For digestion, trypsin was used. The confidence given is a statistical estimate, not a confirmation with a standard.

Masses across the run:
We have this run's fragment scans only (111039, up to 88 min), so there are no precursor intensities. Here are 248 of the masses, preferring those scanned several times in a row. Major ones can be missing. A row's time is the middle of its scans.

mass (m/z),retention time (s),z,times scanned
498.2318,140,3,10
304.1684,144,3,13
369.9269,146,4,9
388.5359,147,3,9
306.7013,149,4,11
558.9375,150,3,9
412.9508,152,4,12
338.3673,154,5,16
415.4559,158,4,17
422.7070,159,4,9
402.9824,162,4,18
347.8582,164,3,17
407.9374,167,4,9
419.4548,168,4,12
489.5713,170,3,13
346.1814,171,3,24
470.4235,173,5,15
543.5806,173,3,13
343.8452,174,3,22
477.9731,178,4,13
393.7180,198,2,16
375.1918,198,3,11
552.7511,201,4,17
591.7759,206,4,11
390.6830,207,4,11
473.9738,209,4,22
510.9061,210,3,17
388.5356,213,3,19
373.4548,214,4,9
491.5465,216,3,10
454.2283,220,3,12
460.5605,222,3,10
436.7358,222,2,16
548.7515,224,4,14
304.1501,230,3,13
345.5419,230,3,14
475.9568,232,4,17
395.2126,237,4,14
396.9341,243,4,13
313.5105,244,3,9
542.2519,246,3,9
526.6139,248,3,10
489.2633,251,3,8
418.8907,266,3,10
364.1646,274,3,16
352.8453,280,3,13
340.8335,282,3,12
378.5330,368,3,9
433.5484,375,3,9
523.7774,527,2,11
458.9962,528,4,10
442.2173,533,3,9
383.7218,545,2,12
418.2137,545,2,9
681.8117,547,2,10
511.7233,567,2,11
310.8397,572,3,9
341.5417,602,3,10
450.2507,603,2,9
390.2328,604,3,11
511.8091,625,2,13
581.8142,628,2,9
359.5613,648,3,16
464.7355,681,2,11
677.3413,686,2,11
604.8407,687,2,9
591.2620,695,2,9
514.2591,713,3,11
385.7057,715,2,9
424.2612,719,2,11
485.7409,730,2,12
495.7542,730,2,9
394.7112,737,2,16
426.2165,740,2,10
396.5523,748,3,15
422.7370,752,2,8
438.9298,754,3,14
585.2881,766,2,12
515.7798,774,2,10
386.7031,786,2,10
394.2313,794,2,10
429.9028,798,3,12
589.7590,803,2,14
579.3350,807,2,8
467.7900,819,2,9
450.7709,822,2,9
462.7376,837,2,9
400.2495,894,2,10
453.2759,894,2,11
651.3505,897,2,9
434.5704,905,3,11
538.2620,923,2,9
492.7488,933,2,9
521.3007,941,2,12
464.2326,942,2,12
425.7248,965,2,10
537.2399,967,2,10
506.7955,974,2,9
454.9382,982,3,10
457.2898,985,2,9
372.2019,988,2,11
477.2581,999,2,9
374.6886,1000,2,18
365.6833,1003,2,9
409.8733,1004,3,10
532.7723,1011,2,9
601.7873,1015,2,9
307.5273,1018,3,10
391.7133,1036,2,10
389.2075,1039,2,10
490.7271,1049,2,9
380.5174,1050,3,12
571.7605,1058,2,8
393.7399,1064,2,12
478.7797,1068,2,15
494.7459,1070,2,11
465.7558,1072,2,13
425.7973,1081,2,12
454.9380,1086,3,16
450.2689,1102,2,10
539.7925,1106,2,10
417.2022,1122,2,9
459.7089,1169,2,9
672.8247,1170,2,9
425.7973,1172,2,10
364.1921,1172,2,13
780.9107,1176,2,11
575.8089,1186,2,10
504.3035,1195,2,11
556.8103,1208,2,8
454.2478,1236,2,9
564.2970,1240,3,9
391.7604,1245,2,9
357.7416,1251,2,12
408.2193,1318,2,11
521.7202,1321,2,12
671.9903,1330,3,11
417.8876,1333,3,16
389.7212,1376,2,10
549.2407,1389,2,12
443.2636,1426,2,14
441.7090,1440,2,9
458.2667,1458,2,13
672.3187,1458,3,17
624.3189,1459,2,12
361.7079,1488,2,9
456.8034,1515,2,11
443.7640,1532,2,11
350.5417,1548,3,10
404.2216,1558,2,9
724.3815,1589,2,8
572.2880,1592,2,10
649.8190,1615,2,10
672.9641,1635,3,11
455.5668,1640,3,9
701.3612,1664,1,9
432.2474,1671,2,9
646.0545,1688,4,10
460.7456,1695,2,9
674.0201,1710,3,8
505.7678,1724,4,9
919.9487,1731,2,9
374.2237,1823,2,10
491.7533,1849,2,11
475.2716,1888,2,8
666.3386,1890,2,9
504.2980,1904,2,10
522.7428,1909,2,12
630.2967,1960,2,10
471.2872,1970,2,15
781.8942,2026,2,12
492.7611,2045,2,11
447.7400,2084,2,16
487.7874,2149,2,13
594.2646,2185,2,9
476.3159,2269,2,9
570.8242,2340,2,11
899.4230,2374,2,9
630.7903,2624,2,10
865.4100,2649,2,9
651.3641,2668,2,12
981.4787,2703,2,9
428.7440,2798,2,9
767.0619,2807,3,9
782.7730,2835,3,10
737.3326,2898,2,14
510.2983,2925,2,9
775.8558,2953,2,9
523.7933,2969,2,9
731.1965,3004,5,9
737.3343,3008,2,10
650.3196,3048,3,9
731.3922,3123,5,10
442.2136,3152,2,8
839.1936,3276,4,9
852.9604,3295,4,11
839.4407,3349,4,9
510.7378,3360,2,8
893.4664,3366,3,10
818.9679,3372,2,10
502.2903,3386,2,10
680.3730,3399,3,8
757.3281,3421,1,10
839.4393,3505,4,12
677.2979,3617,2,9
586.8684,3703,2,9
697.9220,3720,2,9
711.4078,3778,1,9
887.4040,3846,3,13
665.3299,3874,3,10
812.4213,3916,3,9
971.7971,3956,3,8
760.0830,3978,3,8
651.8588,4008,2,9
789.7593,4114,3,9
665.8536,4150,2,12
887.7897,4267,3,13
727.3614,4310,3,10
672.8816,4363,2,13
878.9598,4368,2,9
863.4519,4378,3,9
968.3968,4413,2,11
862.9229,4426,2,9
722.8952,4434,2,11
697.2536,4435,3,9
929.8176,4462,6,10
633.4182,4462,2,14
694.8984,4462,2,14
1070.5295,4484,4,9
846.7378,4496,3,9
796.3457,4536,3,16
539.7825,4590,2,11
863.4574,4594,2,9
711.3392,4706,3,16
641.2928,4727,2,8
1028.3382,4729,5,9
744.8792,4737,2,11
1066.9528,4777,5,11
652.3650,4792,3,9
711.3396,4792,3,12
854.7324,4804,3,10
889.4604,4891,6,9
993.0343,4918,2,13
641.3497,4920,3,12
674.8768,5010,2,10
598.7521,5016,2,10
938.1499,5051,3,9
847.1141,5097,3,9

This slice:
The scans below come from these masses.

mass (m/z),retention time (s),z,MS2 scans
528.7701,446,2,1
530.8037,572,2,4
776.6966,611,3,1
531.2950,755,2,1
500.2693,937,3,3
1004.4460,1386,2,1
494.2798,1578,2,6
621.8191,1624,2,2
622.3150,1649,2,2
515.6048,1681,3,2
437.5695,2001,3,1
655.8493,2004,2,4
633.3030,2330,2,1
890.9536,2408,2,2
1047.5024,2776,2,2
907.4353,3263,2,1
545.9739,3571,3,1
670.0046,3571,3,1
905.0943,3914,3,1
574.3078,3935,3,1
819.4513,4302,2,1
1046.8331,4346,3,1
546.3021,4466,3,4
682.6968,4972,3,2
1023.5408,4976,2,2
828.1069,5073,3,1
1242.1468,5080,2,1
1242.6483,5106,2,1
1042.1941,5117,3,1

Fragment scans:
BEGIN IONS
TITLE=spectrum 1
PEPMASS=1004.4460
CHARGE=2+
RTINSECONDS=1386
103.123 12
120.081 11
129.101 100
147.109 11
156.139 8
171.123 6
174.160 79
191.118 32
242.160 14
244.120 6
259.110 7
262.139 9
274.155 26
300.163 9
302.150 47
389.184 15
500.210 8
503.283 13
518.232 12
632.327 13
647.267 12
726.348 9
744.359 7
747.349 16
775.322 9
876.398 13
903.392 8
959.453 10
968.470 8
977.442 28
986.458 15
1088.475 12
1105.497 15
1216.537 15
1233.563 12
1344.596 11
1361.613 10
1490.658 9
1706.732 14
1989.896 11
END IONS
Rank 1: [+26.0157]-FQSEEQQQTEDELQDK, fairly confident
Identified fragments: 262.139 y2, 503.283 y4, 632.327 y5, 747.349 y6, 876.398 y7, 977.442 y8, 1105.497 y9, 1233.563 y10, 1361.613 y11, 1490.658 y12, 1706.732 y14, 302.150 b2, 389.184 b3, 518.232 b4, 647.267 b5, 775.322 b6, 903.392 b7, 129.101 y1-H2O, 1088.475 y9-NH3, 1216.537 y10-NH3, 1344.596 y11-NH3, 500.210 b4-H2O, 274.155 a2, 120.081 immonium F

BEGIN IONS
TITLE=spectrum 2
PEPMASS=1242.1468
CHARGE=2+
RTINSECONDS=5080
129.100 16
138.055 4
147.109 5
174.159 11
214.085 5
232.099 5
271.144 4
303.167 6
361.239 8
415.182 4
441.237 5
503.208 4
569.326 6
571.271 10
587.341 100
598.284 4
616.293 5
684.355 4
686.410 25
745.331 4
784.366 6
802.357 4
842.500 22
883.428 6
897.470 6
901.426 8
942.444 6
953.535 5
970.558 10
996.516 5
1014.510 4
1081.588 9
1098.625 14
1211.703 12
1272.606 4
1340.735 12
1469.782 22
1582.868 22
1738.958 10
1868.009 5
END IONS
Rank 1: SSGVN[+0.9840]GIEGVIEEIQQGVVPETIK, fairly confident
Identified fragments: 361.239 y3, 587.341 y5, 686.410 y6, 842.500 y8, 970.558 y9, 1098.625 y10, 1211.703 y11, 1340.735 y12, 1469.782 y13, 1582.868 y14, 1738.958 y16, 1868.009 y17, 503.208 b6, 616.293 b7, 745.331 b8, 802.357 b9, 901.426 b10, 1014.510 b11, 1272.606 b13, 569.326 y5-H2O, 953.535 y9-NH3, 1081.588 y10-NH3, 214.085 b3-H2O, 598.284 b7-H2O, 883.428 b10-H2O, 415.182 int(N[+0.9840]GIE), 441.237 int(PETI)

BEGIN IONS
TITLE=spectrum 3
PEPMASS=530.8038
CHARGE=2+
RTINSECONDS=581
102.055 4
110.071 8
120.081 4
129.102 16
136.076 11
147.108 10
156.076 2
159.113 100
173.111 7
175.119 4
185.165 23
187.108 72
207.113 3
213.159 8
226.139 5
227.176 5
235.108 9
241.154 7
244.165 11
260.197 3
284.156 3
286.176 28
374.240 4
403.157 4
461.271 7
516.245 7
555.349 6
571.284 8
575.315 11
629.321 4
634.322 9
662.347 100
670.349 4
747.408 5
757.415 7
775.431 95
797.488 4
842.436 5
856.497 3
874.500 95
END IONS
Rank 1: SVVLSNSNIK, confident
Identified fragments: 260.197 y2, 374.240 y3, 461.271 y4, 575.315 y5, 662.347 y6, 775.431 y7, 874.500 y8, 187.108 b2, 286.176 b3, 129.102 y1-H2O, 757.415 y7-H2O, 856.497 y8-H2O, 159.113 a2, 185.165 int(VL-CO), 213.159 int(VL), 403.157 int(SNSN)

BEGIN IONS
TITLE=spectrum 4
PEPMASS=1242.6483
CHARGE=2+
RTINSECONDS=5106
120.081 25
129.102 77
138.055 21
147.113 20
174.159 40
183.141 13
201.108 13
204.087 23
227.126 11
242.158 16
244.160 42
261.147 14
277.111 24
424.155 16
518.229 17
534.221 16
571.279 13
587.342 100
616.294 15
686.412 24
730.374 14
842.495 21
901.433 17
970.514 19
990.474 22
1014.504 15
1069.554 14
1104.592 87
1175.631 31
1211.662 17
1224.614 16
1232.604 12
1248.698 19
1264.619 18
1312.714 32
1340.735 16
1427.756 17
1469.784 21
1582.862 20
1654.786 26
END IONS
Rank 1: SSGVN[+0.9840]GIEGVIEEIQQGVVPETIK with an M+1 precursor, fairly confident
Identified fragments: 147.113 y1, 587.342 y5, 686.412 y6, 842.495 y8, 1340.735 y12, 1469.784 y13, 1582.862 y14, 616.294 b7, 901.433 b10, 1014.504 b11, 129.102 y1-H2O

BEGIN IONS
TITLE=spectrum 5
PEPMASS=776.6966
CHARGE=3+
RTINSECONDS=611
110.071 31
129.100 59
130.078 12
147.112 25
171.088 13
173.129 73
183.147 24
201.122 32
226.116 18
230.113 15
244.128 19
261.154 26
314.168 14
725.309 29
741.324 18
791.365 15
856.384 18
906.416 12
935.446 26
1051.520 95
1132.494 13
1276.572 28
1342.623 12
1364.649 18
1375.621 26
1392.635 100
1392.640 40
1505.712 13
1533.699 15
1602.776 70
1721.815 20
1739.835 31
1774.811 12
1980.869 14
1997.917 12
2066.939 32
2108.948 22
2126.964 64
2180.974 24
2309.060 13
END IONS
Rank 1: TVEEEHPIPEDVRENYENK with an M+1 precursor, confident
Identified fragments: 147.112 y1, 261.154 y2, 1051.520 y8, 1392.640 y11, 1505.712 y12, 1602.776 y13, 1739.835 y14, 1997.917 y16, 2126.964 y17, 201.122 b2, 725.309 b6, 935.446 b8, 1276.572 b11, 1375.621 b12, 1774.811 b15, 2066.939 b17, 2180.974 b18, 244.128 y2-NH3, 1721.815 y14-H2O, 1980.869 y16-NH3, 2108.948 y17-H2O, 173.129 a2, 110.071 immonium H

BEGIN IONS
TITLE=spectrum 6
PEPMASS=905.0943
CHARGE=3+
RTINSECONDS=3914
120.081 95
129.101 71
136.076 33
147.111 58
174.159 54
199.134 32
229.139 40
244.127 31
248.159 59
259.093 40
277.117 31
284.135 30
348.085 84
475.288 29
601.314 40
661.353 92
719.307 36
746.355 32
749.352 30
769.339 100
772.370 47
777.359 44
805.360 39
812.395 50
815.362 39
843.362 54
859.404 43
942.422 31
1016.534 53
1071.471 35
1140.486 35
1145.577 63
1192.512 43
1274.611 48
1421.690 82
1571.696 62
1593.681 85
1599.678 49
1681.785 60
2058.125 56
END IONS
Rank 1: DSSSAGGSSTGGIGAVFEELNQGENITK with an M+1 precursor, fairly confident
Identified fragments: 147.111 y1, 248.159 y2, 475.288 y4, 661.353 y6, 1016.534 y9, 1145.577 y10, 1274.611 y11, 1421.690 y12, 1192.512 b15, 129.101 y1-H2O, 229.139 y4-H2O^2, 772.370 y7-NH3, 120.081 immonium F

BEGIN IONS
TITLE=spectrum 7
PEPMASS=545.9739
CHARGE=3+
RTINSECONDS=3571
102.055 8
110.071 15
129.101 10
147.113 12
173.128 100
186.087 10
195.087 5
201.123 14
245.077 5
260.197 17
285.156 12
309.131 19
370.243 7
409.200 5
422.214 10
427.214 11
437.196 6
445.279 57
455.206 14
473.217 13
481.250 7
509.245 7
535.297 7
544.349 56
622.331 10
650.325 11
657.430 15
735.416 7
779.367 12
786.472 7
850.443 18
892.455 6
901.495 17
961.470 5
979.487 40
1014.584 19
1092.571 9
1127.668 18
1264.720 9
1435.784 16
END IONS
Rank 1: SLNGHLLDELVGQLK, confident
Identified fragments: 147.113 y1, 260.197 y2, 445.279 y4, 544.349 y5, 657.430 y6, 786.472 y7, 901.495 y8, 1014.584 y9, 1127.668 y10, 1264.720 y11, 1435.784 y13, 201.123 b2, 509.245 b5, 622.331 b6, 735.416 b7, 850.443 b8, 979.487 b9, 1092.571 b10, 129.101 y1-H2O, 370.243 y3-H2O, 961.470 b9-H2O, 173.128 a2, 481.250 a5, 186.087 int(GQ), 195.087 int(GH), 245.077 int(DE), 285.156 int(LNG), 309.131 int(NGH), 422.214 int(LNGH), 102.055 immonium E, 110.071 immonium H

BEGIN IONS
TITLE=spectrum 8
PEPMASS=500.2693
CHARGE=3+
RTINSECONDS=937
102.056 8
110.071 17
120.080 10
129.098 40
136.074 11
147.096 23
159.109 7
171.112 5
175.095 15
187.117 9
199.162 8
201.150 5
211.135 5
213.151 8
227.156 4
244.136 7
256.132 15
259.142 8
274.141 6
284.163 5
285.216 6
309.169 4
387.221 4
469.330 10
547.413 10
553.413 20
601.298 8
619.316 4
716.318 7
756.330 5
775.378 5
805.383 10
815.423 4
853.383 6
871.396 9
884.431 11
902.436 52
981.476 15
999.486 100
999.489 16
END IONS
Rank 1: SSVILPPGETYAHK, fairly confident
Identified fragments: 619.316 y5, 805.383 y7, 902.436 y8, 999.489 y9, 274.141 b3, 387.221 b4, 884.431 y8-H2O, 981.476 y9-H2O, 256.132 b3-H2O, 102.056 immonium E, 110.071 immonium H, 136.074 immonium Y

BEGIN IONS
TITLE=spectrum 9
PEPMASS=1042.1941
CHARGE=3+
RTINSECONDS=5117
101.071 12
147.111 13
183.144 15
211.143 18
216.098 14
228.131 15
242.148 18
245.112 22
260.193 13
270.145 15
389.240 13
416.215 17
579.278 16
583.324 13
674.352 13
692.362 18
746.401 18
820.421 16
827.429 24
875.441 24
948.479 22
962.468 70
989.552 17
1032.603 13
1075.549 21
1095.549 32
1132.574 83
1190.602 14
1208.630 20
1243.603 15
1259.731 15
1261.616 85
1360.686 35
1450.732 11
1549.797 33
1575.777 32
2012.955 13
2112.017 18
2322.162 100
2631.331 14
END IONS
Rank 1: TSVQYLQQFIQNVSQVEGLSEDEIELK, confident
Identified fragments: 147.111 y1, 389.240 y3, 875.441 y7, 962.468 y8, 1075.549 y9, 1132.574 y10, 1261.616 y11, 1360.686 y12, 1575.777 y14, 416.215 b4, 579.278 b5, 692.362 b6, 820.421 b7, 948.479 b8, 1095.549 b9, 1208.630 b10, 1450.732 b12, 1549.797 b13, 1243.603 y11-H2O, 270.145 b3-H2O, 674.352 b6-H2O, 216.098 int(SQ), 242.148 int(LQ), 101.071 immonium Q

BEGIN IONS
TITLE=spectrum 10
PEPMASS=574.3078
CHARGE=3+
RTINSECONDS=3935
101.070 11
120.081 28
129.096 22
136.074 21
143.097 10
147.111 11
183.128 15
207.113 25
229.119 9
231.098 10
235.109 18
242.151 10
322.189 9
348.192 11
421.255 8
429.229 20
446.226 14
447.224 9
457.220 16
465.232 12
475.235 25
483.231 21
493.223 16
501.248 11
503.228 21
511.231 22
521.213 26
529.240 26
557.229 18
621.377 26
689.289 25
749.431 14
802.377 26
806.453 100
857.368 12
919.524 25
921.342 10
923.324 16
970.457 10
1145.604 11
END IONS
Rank 1: M[+15.9949]NEALNLLGQSIVFR, confident
Identified fragments: 322.189 y2, 421.255 y3, 621.377 y5, 749.431 y6, 806.453 y7, 919.524 y8, 689.289 b6, 802.377 b7, 557.229 b5-H2O, 101.070 immonium Q, 120.081 immonium F

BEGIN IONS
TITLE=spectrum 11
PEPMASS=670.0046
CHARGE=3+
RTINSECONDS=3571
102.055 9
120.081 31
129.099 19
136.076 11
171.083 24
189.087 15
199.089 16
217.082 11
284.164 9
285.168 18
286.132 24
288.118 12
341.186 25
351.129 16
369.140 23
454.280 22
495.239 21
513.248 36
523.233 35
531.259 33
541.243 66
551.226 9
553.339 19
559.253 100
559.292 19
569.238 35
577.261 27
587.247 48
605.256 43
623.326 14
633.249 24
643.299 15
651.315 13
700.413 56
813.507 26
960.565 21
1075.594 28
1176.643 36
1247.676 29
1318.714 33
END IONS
Rank 1: ESSTADVAATDFIFVIGHK, confident
Identified fragments: 454.280 y4, 700.413 y6, 960.565 y8, 1075.594 y9, 1176.643 y10, 1247.676 y11, 1318.714 y12, 217.082 b2, 102.055 a1, 189.087 a2, 288.118 int(TAD), 120.081 immonium F

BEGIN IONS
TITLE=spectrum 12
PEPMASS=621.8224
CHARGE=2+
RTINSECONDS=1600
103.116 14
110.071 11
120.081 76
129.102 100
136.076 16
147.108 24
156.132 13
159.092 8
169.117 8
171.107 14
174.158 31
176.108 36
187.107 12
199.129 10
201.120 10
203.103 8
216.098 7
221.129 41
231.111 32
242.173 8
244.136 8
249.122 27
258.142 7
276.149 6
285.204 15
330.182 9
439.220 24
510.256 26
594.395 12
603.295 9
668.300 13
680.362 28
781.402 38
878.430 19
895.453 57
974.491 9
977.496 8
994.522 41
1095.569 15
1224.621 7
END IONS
Rank 1: FTVNTGIAYEK, confident
Identified fragments: 439.220 y3, 510.256 y4, 680.362 y6, 781.402 y7, 895.453 y8, 994.522 y9, 1095.569 y10, 249.122 b2, 129.102 y1-H2O, 258.142 y2-H2O, 878.430 y8-NH3, 977.496 y9-NH3, 231.111 b2-H2O, 330.182 b3-H2O, 221.129 a2, 216.098 int(NT), 120.081 immonium F, 136.076 immonium Y

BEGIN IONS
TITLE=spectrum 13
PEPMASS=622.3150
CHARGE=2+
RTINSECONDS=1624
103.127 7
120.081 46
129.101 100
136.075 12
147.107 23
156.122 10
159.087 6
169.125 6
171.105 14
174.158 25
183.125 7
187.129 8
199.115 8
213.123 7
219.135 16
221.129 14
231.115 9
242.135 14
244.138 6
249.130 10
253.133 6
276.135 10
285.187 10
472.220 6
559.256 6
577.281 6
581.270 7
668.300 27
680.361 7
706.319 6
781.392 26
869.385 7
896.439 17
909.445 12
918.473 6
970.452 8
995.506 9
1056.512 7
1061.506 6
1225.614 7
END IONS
Compared with scan 12, the neutral mass is about 0.99 Da heavier. Recurring here: that scan's y6. Moved by the same mass: that scan's y8 to 896.439, y9 to 995.506.
Rank 1: FTVN[+0.9840]TGIAYEK, leaning
Identified fragments: 680.361 y6, 896.439 y8, 995.506 y9, 129.101 y1-H2O, 231.115 b2-H2O, 221.129 a2, 120.081 immonium F, 136.075 immonium Y

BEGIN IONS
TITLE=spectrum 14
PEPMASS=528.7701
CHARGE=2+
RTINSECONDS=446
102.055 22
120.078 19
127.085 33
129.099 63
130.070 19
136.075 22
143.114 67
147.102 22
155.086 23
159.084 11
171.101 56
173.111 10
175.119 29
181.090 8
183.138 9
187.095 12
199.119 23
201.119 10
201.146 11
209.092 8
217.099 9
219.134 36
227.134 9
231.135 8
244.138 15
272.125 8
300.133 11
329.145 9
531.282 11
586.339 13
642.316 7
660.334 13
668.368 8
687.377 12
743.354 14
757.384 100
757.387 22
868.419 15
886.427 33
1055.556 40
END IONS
Rank 1: AVEPENLER, confident
Identified fragments: 175.119 y1, 660.334 y5, 757.384 y6, 886.427 y7, 642.316 y5-H2O, 868.419 y7-H2O, 102.055 immonium E

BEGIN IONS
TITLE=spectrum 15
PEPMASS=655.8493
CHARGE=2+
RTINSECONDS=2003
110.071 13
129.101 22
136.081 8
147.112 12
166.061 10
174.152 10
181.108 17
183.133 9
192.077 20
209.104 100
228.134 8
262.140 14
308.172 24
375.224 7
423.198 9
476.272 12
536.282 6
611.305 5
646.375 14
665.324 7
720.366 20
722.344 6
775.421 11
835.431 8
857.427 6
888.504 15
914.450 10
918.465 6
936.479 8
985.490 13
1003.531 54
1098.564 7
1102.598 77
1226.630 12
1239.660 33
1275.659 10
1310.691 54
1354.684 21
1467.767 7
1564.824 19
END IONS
Rank 1: AHVDLEGLTLDK, confident
Identified fragments: 147.112 y1, 262.140 y2, 375.224 y3, 476.272 y4, 646.375 y6, 775.421 y7, 888.504 y8, 1003.531 y9, 1102.598 y10, 1239.660 y11, 209.104 b2, 308.172 b3, 423.198 b4, 536.282 b5, 665.324 b6, 722.344 b7, 835.431 b8, 936.479 b9, 129.101 y1-H2O, 918.465 b9-H2O, 181.108 a2, 1310.691 precursor, 110.071 immonium H

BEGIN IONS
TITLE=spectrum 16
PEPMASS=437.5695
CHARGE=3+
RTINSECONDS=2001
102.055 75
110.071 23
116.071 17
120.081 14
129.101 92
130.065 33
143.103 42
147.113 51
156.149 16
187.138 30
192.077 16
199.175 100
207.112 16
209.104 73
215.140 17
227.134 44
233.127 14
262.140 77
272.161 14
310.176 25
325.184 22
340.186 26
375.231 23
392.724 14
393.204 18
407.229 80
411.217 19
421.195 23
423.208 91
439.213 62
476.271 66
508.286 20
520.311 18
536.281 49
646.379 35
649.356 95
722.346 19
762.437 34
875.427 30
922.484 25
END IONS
The same neutral mass as scan 15, in a different charge state and at about the same time. Shared peaks include scan 15's b2, b5, b7, y1, y2, y4 and y6.
Rank 1: AHVDLEGLTLDK, confident
Identified fragments: 147.113 y1, 262.140 y2, 476.271 y4, 646.379 y6, 209.104 b2, 536.281 b5, 722.346 b7, 129.101 y1-H2O, 508.286 a5, 272.161 int(GLT), 102.055 immonium E, 110.071 immonium H
Looks chimeric with: ILEIPYK/2 at m/z 438.27, with 310.176 y2, 407.229 y3, 520.311 y4, 649.356 y5, 762.437 y6

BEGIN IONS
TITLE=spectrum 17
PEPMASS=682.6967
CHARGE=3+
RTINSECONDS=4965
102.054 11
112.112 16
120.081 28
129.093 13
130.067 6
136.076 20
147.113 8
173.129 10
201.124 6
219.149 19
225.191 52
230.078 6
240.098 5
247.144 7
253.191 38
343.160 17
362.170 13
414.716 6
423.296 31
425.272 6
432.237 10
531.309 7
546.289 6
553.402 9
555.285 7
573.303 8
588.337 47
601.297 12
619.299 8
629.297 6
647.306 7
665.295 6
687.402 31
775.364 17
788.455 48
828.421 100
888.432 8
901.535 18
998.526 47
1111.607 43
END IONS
Rank 1: VFDALNDLEQLTVGVDAVK, confident
Identified fragments: 147.113 y1, 432.237 y4, 531.309 y5, 588.337 y6, 687.402 y7, 788.455 y8, 901.535 y9, 247.144 b2, 362.170 b3, 546.289 b5, 775.364 b7, 888.432 b8, 219.149 a2, 343.160 int(LND), 102.054 immonium E, 120.081 immonium F

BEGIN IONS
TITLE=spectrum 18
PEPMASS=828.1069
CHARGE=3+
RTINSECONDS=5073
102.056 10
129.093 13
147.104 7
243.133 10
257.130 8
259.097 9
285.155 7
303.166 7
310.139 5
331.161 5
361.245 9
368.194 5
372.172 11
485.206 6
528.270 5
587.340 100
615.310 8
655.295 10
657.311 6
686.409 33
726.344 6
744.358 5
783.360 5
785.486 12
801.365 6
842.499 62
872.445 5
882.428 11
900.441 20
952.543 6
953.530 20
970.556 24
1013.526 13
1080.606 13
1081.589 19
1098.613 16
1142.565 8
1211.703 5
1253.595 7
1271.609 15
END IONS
Against scan 2, this peptide measures about 0.98 Da lighter. Shared peaks include scan 2's y3, y5, y6, y8, y9, y10 and y11. Moved by the same mass: scan 2's b7 to 615.310, b8 to 744.358, b10 to 900.441, b11 to 1013.526, b13 to 1271.609.
Rank 1: SSGVNGIEGVIEEIQQGVVPETIK, confident
Identified fragments: 361.245 y3, 587.340 y5, 686.409 y6, 842.499 y8, 970.556 y9, 1098.613 y10, 1211.703 y11, 331.161 b4, 615.310 b7, 744.358 b8, 900.441 b10, 1013.526 b11, 1142.565 b12, 1271.609 b13, 952.543 y9-H2O, 953.530 y9-NH3, 1080.606 y10-H2O, 1081.589 y10-NH3, 726.344 b8-H2O, 783.360 b9-H2O, 882.428 b10-H2O, 1253.595 b13-H2O, 303.166 a4, 872.445 a10, 243.133 int(IE), 285.155 int(NGI), 102.056 immonium E

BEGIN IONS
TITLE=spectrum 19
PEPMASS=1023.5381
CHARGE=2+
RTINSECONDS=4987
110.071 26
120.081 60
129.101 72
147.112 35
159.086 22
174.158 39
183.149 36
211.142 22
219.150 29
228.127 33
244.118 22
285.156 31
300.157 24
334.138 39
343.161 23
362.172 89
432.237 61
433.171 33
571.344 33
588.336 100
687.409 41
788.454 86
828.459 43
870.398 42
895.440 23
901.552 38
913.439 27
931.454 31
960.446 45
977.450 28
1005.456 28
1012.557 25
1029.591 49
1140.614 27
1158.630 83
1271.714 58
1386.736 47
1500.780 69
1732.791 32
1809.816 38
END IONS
Same neutral mass as scan 17, at another charge and at about the same time. Recurring here: scan 17's b3, y1, y4, y6, y7, y8 and y9.
Rank 1: VFDALNDLEQLTVGVDAVK, confident
Identified fragments: 147.112 y1, 432.237 y4, 588.336 y6, 687.409 y7, 788.454 y8, 901.552 y9, 1029.591 y10, 1158.630 y11, 1271.714 y12, 1386.736 y13, 1500.780 y14, 362.172 b3, 129.101 y1-H2O, 1012.557 y10-NH3, 1140.614 y11-H2O, 219.150 a2, 300.157 int(DAL), 334.138 int(FDA), 343.161 int(LND), 120.081 immonium F

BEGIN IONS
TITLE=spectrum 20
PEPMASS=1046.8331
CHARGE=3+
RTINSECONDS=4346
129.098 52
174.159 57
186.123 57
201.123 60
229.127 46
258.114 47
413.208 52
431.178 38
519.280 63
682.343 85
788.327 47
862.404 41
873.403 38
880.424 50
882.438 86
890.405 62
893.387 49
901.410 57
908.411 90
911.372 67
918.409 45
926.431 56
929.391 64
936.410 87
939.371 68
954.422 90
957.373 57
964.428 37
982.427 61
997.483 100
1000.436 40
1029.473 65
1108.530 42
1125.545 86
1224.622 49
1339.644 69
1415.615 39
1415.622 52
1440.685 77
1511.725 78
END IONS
Rank 1: EVSDVEELQEQELVATDVQDSLYGDLSK, fairly confident
Identified fragments: 519.280 y5, 682.343 y6, 997.483 y9, 1125.545 y10, 1224.622 y11, 1339.644 y12, 1440.685 y13, 1511.725 y14, 431.178 b4, 788.327 b7, 901.410 b8, 1029.473 b9, 1415.615 b12, 1108.530 y10-NH3, 201.123 a2

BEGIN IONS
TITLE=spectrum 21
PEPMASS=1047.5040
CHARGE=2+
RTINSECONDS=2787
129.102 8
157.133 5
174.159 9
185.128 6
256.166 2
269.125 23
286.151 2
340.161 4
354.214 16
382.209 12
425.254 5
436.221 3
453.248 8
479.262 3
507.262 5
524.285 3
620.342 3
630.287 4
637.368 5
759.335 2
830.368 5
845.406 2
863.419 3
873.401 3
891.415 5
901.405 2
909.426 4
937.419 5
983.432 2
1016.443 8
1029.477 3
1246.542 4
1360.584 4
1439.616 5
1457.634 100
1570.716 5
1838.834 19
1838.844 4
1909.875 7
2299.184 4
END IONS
Rank 1: AIAPGNIPNTEWAEEYYR, confident
Identified fragments: 630.287 y4, 759.335 y5, 830.368 y6, 1016.443 y7, 1246.542 y9, 1360.584 y10, 1457.634 y11, 1570.716 y12, 1838.834 y15, 1909.875 y16, 185.128 b2, 256.166 b3, 524.285 b6, 637.368 b7, 1439.616 y11-H2O, 507.262 b6-NH3, 620.342 b7-NH3, 157.133 a2, 269.125 int(PGN), 340.161 int(APGN), 382.209 int(PGNI), 479.262 int(PGNIP)

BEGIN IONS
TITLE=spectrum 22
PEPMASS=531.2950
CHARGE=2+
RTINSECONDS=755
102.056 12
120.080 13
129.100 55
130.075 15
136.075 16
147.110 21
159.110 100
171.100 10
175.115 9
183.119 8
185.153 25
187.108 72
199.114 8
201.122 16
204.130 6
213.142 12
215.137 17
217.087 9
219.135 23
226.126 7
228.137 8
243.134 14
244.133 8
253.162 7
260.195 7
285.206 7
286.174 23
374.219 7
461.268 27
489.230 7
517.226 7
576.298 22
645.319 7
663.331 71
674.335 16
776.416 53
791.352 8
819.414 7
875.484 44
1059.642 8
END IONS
Compared with scan 3, the neutral mass is about 0.98 Da heavier. Shared peaks include that scan's b2, b3, y2 and y4. Shifted by that mass: scan 3's y5 to 576.298, y6 to 663.331, y7 to 776.416, y8 to 875.484.
Rank 1: SVVLSN[+0.9840]SNIK, fairly confident
Identified fragments: 147.110 y1, 260.195 y2, 461.268 y4, 576.298 y5, 663.331 y6, 776.416 y7, 875.484 y8, 187.108 b2, 286.174 b3, 645.319 y6-H2O, 159.110 a2, 201.122 int(LS)

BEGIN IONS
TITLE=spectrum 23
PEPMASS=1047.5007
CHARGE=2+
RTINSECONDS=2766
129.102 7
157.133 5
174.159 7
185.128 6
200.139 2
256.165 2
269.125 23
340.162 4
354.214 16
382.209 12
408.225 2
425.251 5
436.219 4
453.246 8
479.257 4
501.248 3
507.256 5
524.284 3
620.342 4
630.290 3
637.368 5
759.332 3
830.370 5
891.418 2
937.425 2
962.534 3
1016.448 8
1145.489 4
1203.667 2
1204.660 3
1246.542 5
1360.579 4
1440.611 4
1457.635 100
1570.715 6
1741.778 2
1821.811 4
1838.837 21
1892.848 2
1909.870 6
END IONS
Same precursor as scan 21 and at about the same time. Shared peaks include scan 21's y6, y7, y9, y10, y11, y12, y15 and y16.
Rank 1: AIAPGNIPNTEWAEEYYR, confident
Identified fragments: 501.248 y3, 630.290 y4, 759.332 y5, 830.370 y6, 1016.448 y7, 1145.489 y8, 1246.542 y9, 1360.579 y10, 1457.635 y11, 1570.715 y12, 1741.778 y14, 1838.837 y15, 1909.870 y16, 185.128 b2, 256.165 b3, 524.284 b6, 637.368 b7, 1440.611 y11-NH3, 1821.811 y15-NH3, 1892.848 y16-NH3, 507.256 b6-NH3, 620.342 b7-NH3, 157.133 a2, 269.125 int(PGN), 340.162 int(APGN), 382.209 int(PGNI)

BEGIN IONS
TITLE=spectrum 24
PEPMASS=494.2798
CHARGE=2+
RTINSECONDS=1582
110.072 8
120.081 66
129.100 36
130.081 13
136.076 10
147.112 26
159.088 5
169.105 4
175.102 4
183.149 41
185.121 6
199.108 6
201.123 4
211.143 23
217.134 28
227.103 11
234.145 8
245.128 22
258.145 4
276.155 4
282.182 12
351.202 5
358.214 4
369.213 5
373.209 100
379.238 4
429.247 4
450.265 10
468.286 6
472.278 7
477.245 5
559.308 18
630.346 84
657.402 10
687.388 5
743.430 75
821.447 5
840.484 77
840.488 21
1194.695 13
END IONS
Rank 1: FPLASVPEK, confident
Identified fragments: 147.112 y1, 276.155 y2, 373.209 y3, 472.278 y4, 559.308 y5, 630.346 y6, 743.430 y7, 840.484 y8, 245.128 b2, 358.214 b3, 429.247 b4, 258.145 y2-H2O, 217.134 a2, 183.149 int(PL-CO), 199.108 int(PE-CO), 211.143 int(PL), 227.103 int(PE), 282.182 int(PLA), 369.213 int(PLAS), 120.081 immonium F

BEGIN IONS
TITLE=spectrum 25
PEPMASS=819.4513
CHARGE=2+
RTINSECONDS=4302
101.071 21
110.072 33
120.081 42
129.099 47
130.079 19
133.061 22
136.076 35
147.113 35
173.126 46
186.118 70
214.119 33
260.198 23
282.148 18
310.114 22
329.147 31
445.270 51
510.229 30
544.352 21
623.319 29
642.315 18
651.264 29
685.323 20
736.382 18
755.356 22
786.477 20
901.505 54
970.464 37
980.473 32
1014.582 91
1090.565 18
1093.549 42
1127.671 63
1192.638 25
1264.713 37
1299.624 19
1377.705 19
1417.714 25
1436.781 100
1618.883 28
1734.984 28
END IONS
Rank 1: SLN[+0.9840]GHLLDELVGQLK with an M+1 precursor, fairly confident
Identified fragments: 147.113 y1, 260.198 y2, 445.270 y4, 544.352 y5, 786.477 y7, 901.505 y8, 1014.582 y9, 1127.671 y10, 1264.713 y11, 1436.781 y13, 510.229 b5, 623.319 b6, 980.473 b9, 1093.549 b10, 1192.638 b11, 1377.705 b13, 173.126 a2, 310.114 int(N[+0.9840]GH), 101.071 immonium Q, 110.072 immonium H

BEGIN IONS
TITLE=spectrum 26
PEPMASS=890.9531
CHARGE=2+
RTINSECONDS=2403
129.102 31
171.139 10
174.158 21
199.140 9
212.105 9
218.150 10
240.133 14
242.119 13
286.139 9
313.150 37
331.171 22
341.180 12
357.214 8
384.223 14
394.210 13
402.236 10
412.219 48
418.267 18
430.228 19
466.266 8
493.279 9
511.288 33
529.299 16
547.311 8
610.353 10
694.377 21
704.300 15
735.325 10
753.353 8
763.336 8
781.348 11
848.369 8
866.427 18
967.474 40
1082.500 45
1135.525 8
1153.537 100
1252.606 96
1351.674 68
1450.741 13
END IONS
Rank 1: ATGTVVVADTGDFESIAK, confident
Identified fragments: 218.150 y2, 418.267 y4, 547.311 y5, 694.377 y6, 866.427 y8, 967.474 y9, 1082.500 y10, 1153.537 y11, 1252.606 y12, 1351.674 y13, 1450.741 y14, 430.228 b5, 529.299 b6, 129.102 y1-H2O, 1135.525 y11-H2O, 212.105 b3-H2O, 313.150 b4-H2O, 412.219 b5-H2O, 511.288 b6-H2O, 610.353 b7-H2O, 402.236 a5, 286.139 int(VAD), 357.214 int(GTVV)

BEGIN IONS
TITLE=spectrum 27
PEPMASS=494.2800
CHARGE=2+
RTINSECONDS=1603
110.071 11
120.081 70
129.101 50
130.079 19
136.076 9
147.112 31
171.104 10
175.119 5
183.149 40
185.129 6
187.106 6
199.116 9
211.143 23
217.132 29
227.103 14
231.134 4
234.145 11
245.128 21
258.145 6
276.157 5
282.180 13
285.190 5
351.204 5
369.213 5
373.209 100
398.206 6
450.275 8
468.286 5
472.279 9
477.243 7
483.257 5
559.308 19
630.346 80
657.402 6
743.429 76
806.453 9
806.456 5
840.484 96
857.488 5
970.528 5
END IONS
Same precursor as scan 24 and at about the same time. Shared peaks include that scan's y1, y2, y3, y4, y5, y6, y7 and y8.
Rank 1: FPLASVPEK, confident
Identified fragments: 147.112 y1, 276.157 y2, 373.209 y3, 472.279 y4, 559.308 y5, 630.346 y6, 743.429 y7, 840.484 y8, 245.128 b2, 129.101 y1-H2O, 258.145 y2-H2O, 217.132 a2, 183.149 int(PL-CO), 185.129 int(LA), 211.143 int(PL), 227.103 int(PE), 282.180 int(PLA), 369.213 int(PLAS), 120.081 immonium F

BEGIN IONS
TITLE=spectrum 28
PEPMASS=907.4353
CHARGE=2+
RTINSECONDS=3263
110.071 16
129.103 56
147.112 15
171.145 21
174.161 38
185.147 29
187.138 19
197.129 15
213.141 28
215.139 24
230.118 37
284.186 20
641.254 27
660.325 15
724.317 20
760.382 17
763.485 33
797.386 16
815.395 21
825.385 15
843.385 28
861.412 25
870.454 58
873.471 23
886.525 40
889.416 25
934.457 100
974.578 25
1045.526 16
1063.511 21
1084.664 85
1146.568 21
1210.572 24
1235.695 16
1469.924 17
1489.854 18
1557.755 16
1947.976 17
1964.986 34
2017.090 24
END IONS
Rank 1: LTLEM[+15.9949]FEPISDDIM[+15.9949]K, fairly confident
Identified fragments: 147.112 y1, 724.317 y6, 934.457 y8, 1063.511 y9, 1210.572 y10, 215.139 b2, 129.103 y1-H2O, 660.325 y6-CH4SO, 870.454 y8-CH4SO, 1146.568 y10-CH4SO, 197.129 b2-H2O

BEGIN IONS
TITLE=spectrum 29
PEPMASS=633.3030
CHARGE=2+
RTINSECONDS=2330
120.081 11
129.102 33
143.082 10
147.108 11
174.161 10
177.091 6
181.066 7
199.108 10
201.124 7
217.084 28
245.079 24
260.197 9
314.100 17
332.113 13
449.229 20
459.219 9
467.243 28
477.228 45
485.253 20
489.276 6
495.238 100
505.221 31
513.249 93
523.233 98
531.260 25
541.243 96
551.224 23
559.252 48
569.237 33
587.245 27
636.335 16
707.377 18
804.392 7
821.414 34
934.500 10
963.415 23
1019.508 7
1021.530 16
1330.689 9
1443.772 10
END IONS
Rank 1: DESLNAFNDLK, confident
Identified fragments: 260.197 y2, 489.276 y4, 636.335 y5, 707.377 y6, 821.414 y7, 934.500 y8, 1021.530 y9, 245.079 b2, 332.113 b3, 129.102 y1-H2O, 804.392 y7-NH3, 314.100 b3-H2O, 217.084 a2, 120.081 immonium F

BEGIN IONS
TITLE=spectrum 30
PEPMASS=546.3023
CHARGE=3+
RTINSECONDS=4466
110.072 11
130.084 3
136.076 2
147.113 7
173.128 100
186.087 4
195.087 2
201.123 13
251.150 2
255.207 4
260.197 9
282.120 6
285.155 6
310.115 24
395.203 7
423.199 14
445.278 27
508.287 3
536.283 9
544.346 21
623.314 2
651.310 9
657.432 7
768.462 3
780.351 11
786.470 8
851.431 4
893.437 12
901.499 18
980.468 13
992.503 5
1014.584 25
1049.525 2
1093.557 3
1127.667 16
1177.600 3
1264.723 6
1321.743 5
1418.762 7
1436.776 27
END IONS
Relative to scan 7, this peptide measures about 0.99 Da heavier. Recurring here: that scan's y4, y5, y6, y7, y8, y9, y10 and y11. Moved by the same mass: scan 7's b6 to 623.314, b8 to 851.431, b9 to 980.468, b10 to 1093.557, y13 to 1436.776.
Rank 1: SLN[+0.9840]GHLLDELVGQLK, confident
Identified fragments: 147.113 y1, 260.197 y2, 445.278 y4, 544.346 y5, 657.432 y6, 786.470 y7, 901.499 y8, 1014.584 y9, 1127.667 y10, 1264.723 y11, 1321.743 y12, 1436.776 y13, 201.123 b2, 623.314 b6, 851.431 b8, 980.468 b9, 1093.557 b10, 130.084 y1-NH3, 768.462 y7-H2O, 1418.762 y13-H2O, 173.128 a2, 186.087 int(GQ), 195.087 int(GH), 251.150 int(HL), 285.155 int(VGQ), 310.115 int(N[+0.9840]GH), 423.199 int(LN[+0.9840]GH), 110.072 immonium H

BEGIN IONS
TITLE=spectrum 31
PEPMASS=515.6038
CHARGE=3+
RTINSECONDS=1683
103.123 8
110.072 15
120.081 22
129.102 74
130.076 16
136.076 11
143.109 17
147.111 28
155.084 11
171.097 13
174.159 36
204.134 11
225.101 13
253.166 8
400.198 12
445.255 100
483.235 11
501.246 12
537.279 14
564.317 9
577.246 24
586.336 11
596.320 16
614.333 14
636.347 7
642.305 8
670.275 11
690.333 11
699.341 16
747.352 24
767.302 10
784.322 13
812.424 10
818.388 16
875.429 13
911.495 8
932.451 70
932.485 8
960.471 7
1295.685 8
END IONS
Rank 1: YVHTIIAGLDEEGK, confident
Identified fragments: 147.111 y1, 204.134 y2, 577.246 y5, 690.333 y6, 747.352 y7, 818.388 y8, 400.198 b3, 501.246 b4, 614.333 b5, 129.102 y1-H2O, 483.235 b4-H2O, 596.320 b5-H2O, 586.336 a5, 110.072 immonium H, 136.076 immonium Y

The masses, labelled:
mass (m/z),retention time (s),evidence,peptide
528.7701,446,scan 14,AVEPENLER
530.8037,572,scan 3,SVVLSNSNIK
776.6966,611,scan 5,TVEEEHPIPEDVRENYENK with an M+1 precursor
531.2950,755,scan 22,SVVLSN[+0.9840]SNIK
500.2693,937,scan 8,SSVILPPGETYAHK
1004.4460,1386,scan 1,[+26.0157]-FQSEEQQQTEDELQDK
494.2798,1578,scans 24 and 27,FPLASVPEK
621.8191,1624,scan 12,FTVNTGIAYEK
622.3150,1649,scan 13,FTVN[+0.9840]TGIAYEK (uncertain)
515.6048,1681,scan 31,YVHTIIAGLDEEGK
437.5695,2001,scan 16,AHVDLEGLTLDK
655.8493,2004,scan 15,AHVDLEGLTLDK
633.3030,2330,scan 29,DESLNAFNDLK
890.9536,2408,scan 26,ATGTVVVADTGDFESIAK
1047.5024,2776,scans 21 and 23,AIAPGNIPNTEWAEEYYR
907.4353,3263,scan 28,LTLEM[+15.9949]FEPISDDIM[+15.9949]K
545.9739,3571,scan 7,SLNGHLLDELVGQLK
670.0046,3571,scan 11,ESSTADVAATDFIFVIGHK
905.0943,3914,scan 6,DSSSAGGSSTGGIGAVFEELNQGENITK with an M+1 precursor
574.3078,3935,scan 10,M[+15.9949]NEALNLLGQSIVFR
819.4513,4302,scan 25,SLN[+0.9840]GHLLDELVGQLK with an M+1 precursor
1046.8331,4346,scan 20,EVSDVEELQEQELVATDVQDSLYGDLSK
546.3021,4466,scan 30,SLN[+0.9840]GHLLDELVGQLK
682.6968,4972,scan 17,VFDALNDLEQLTVGVDAVK
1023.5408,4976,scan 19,VFDALNDLEQLTVGVDAVK
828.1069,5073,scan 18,SSGVNGIEGVIEEIQQGVVPETIK
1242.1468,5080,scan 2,SSGVN[+0.9840]GIEGVIEEIQQGVVPETIK
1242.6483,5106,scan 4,SSGVN[+0.9840]GIEGVIEEIQQGVVPETIK with an M+1 precursor
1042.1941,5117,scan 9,TSVQYLQQFIQNVSQVEGLSEDEIELK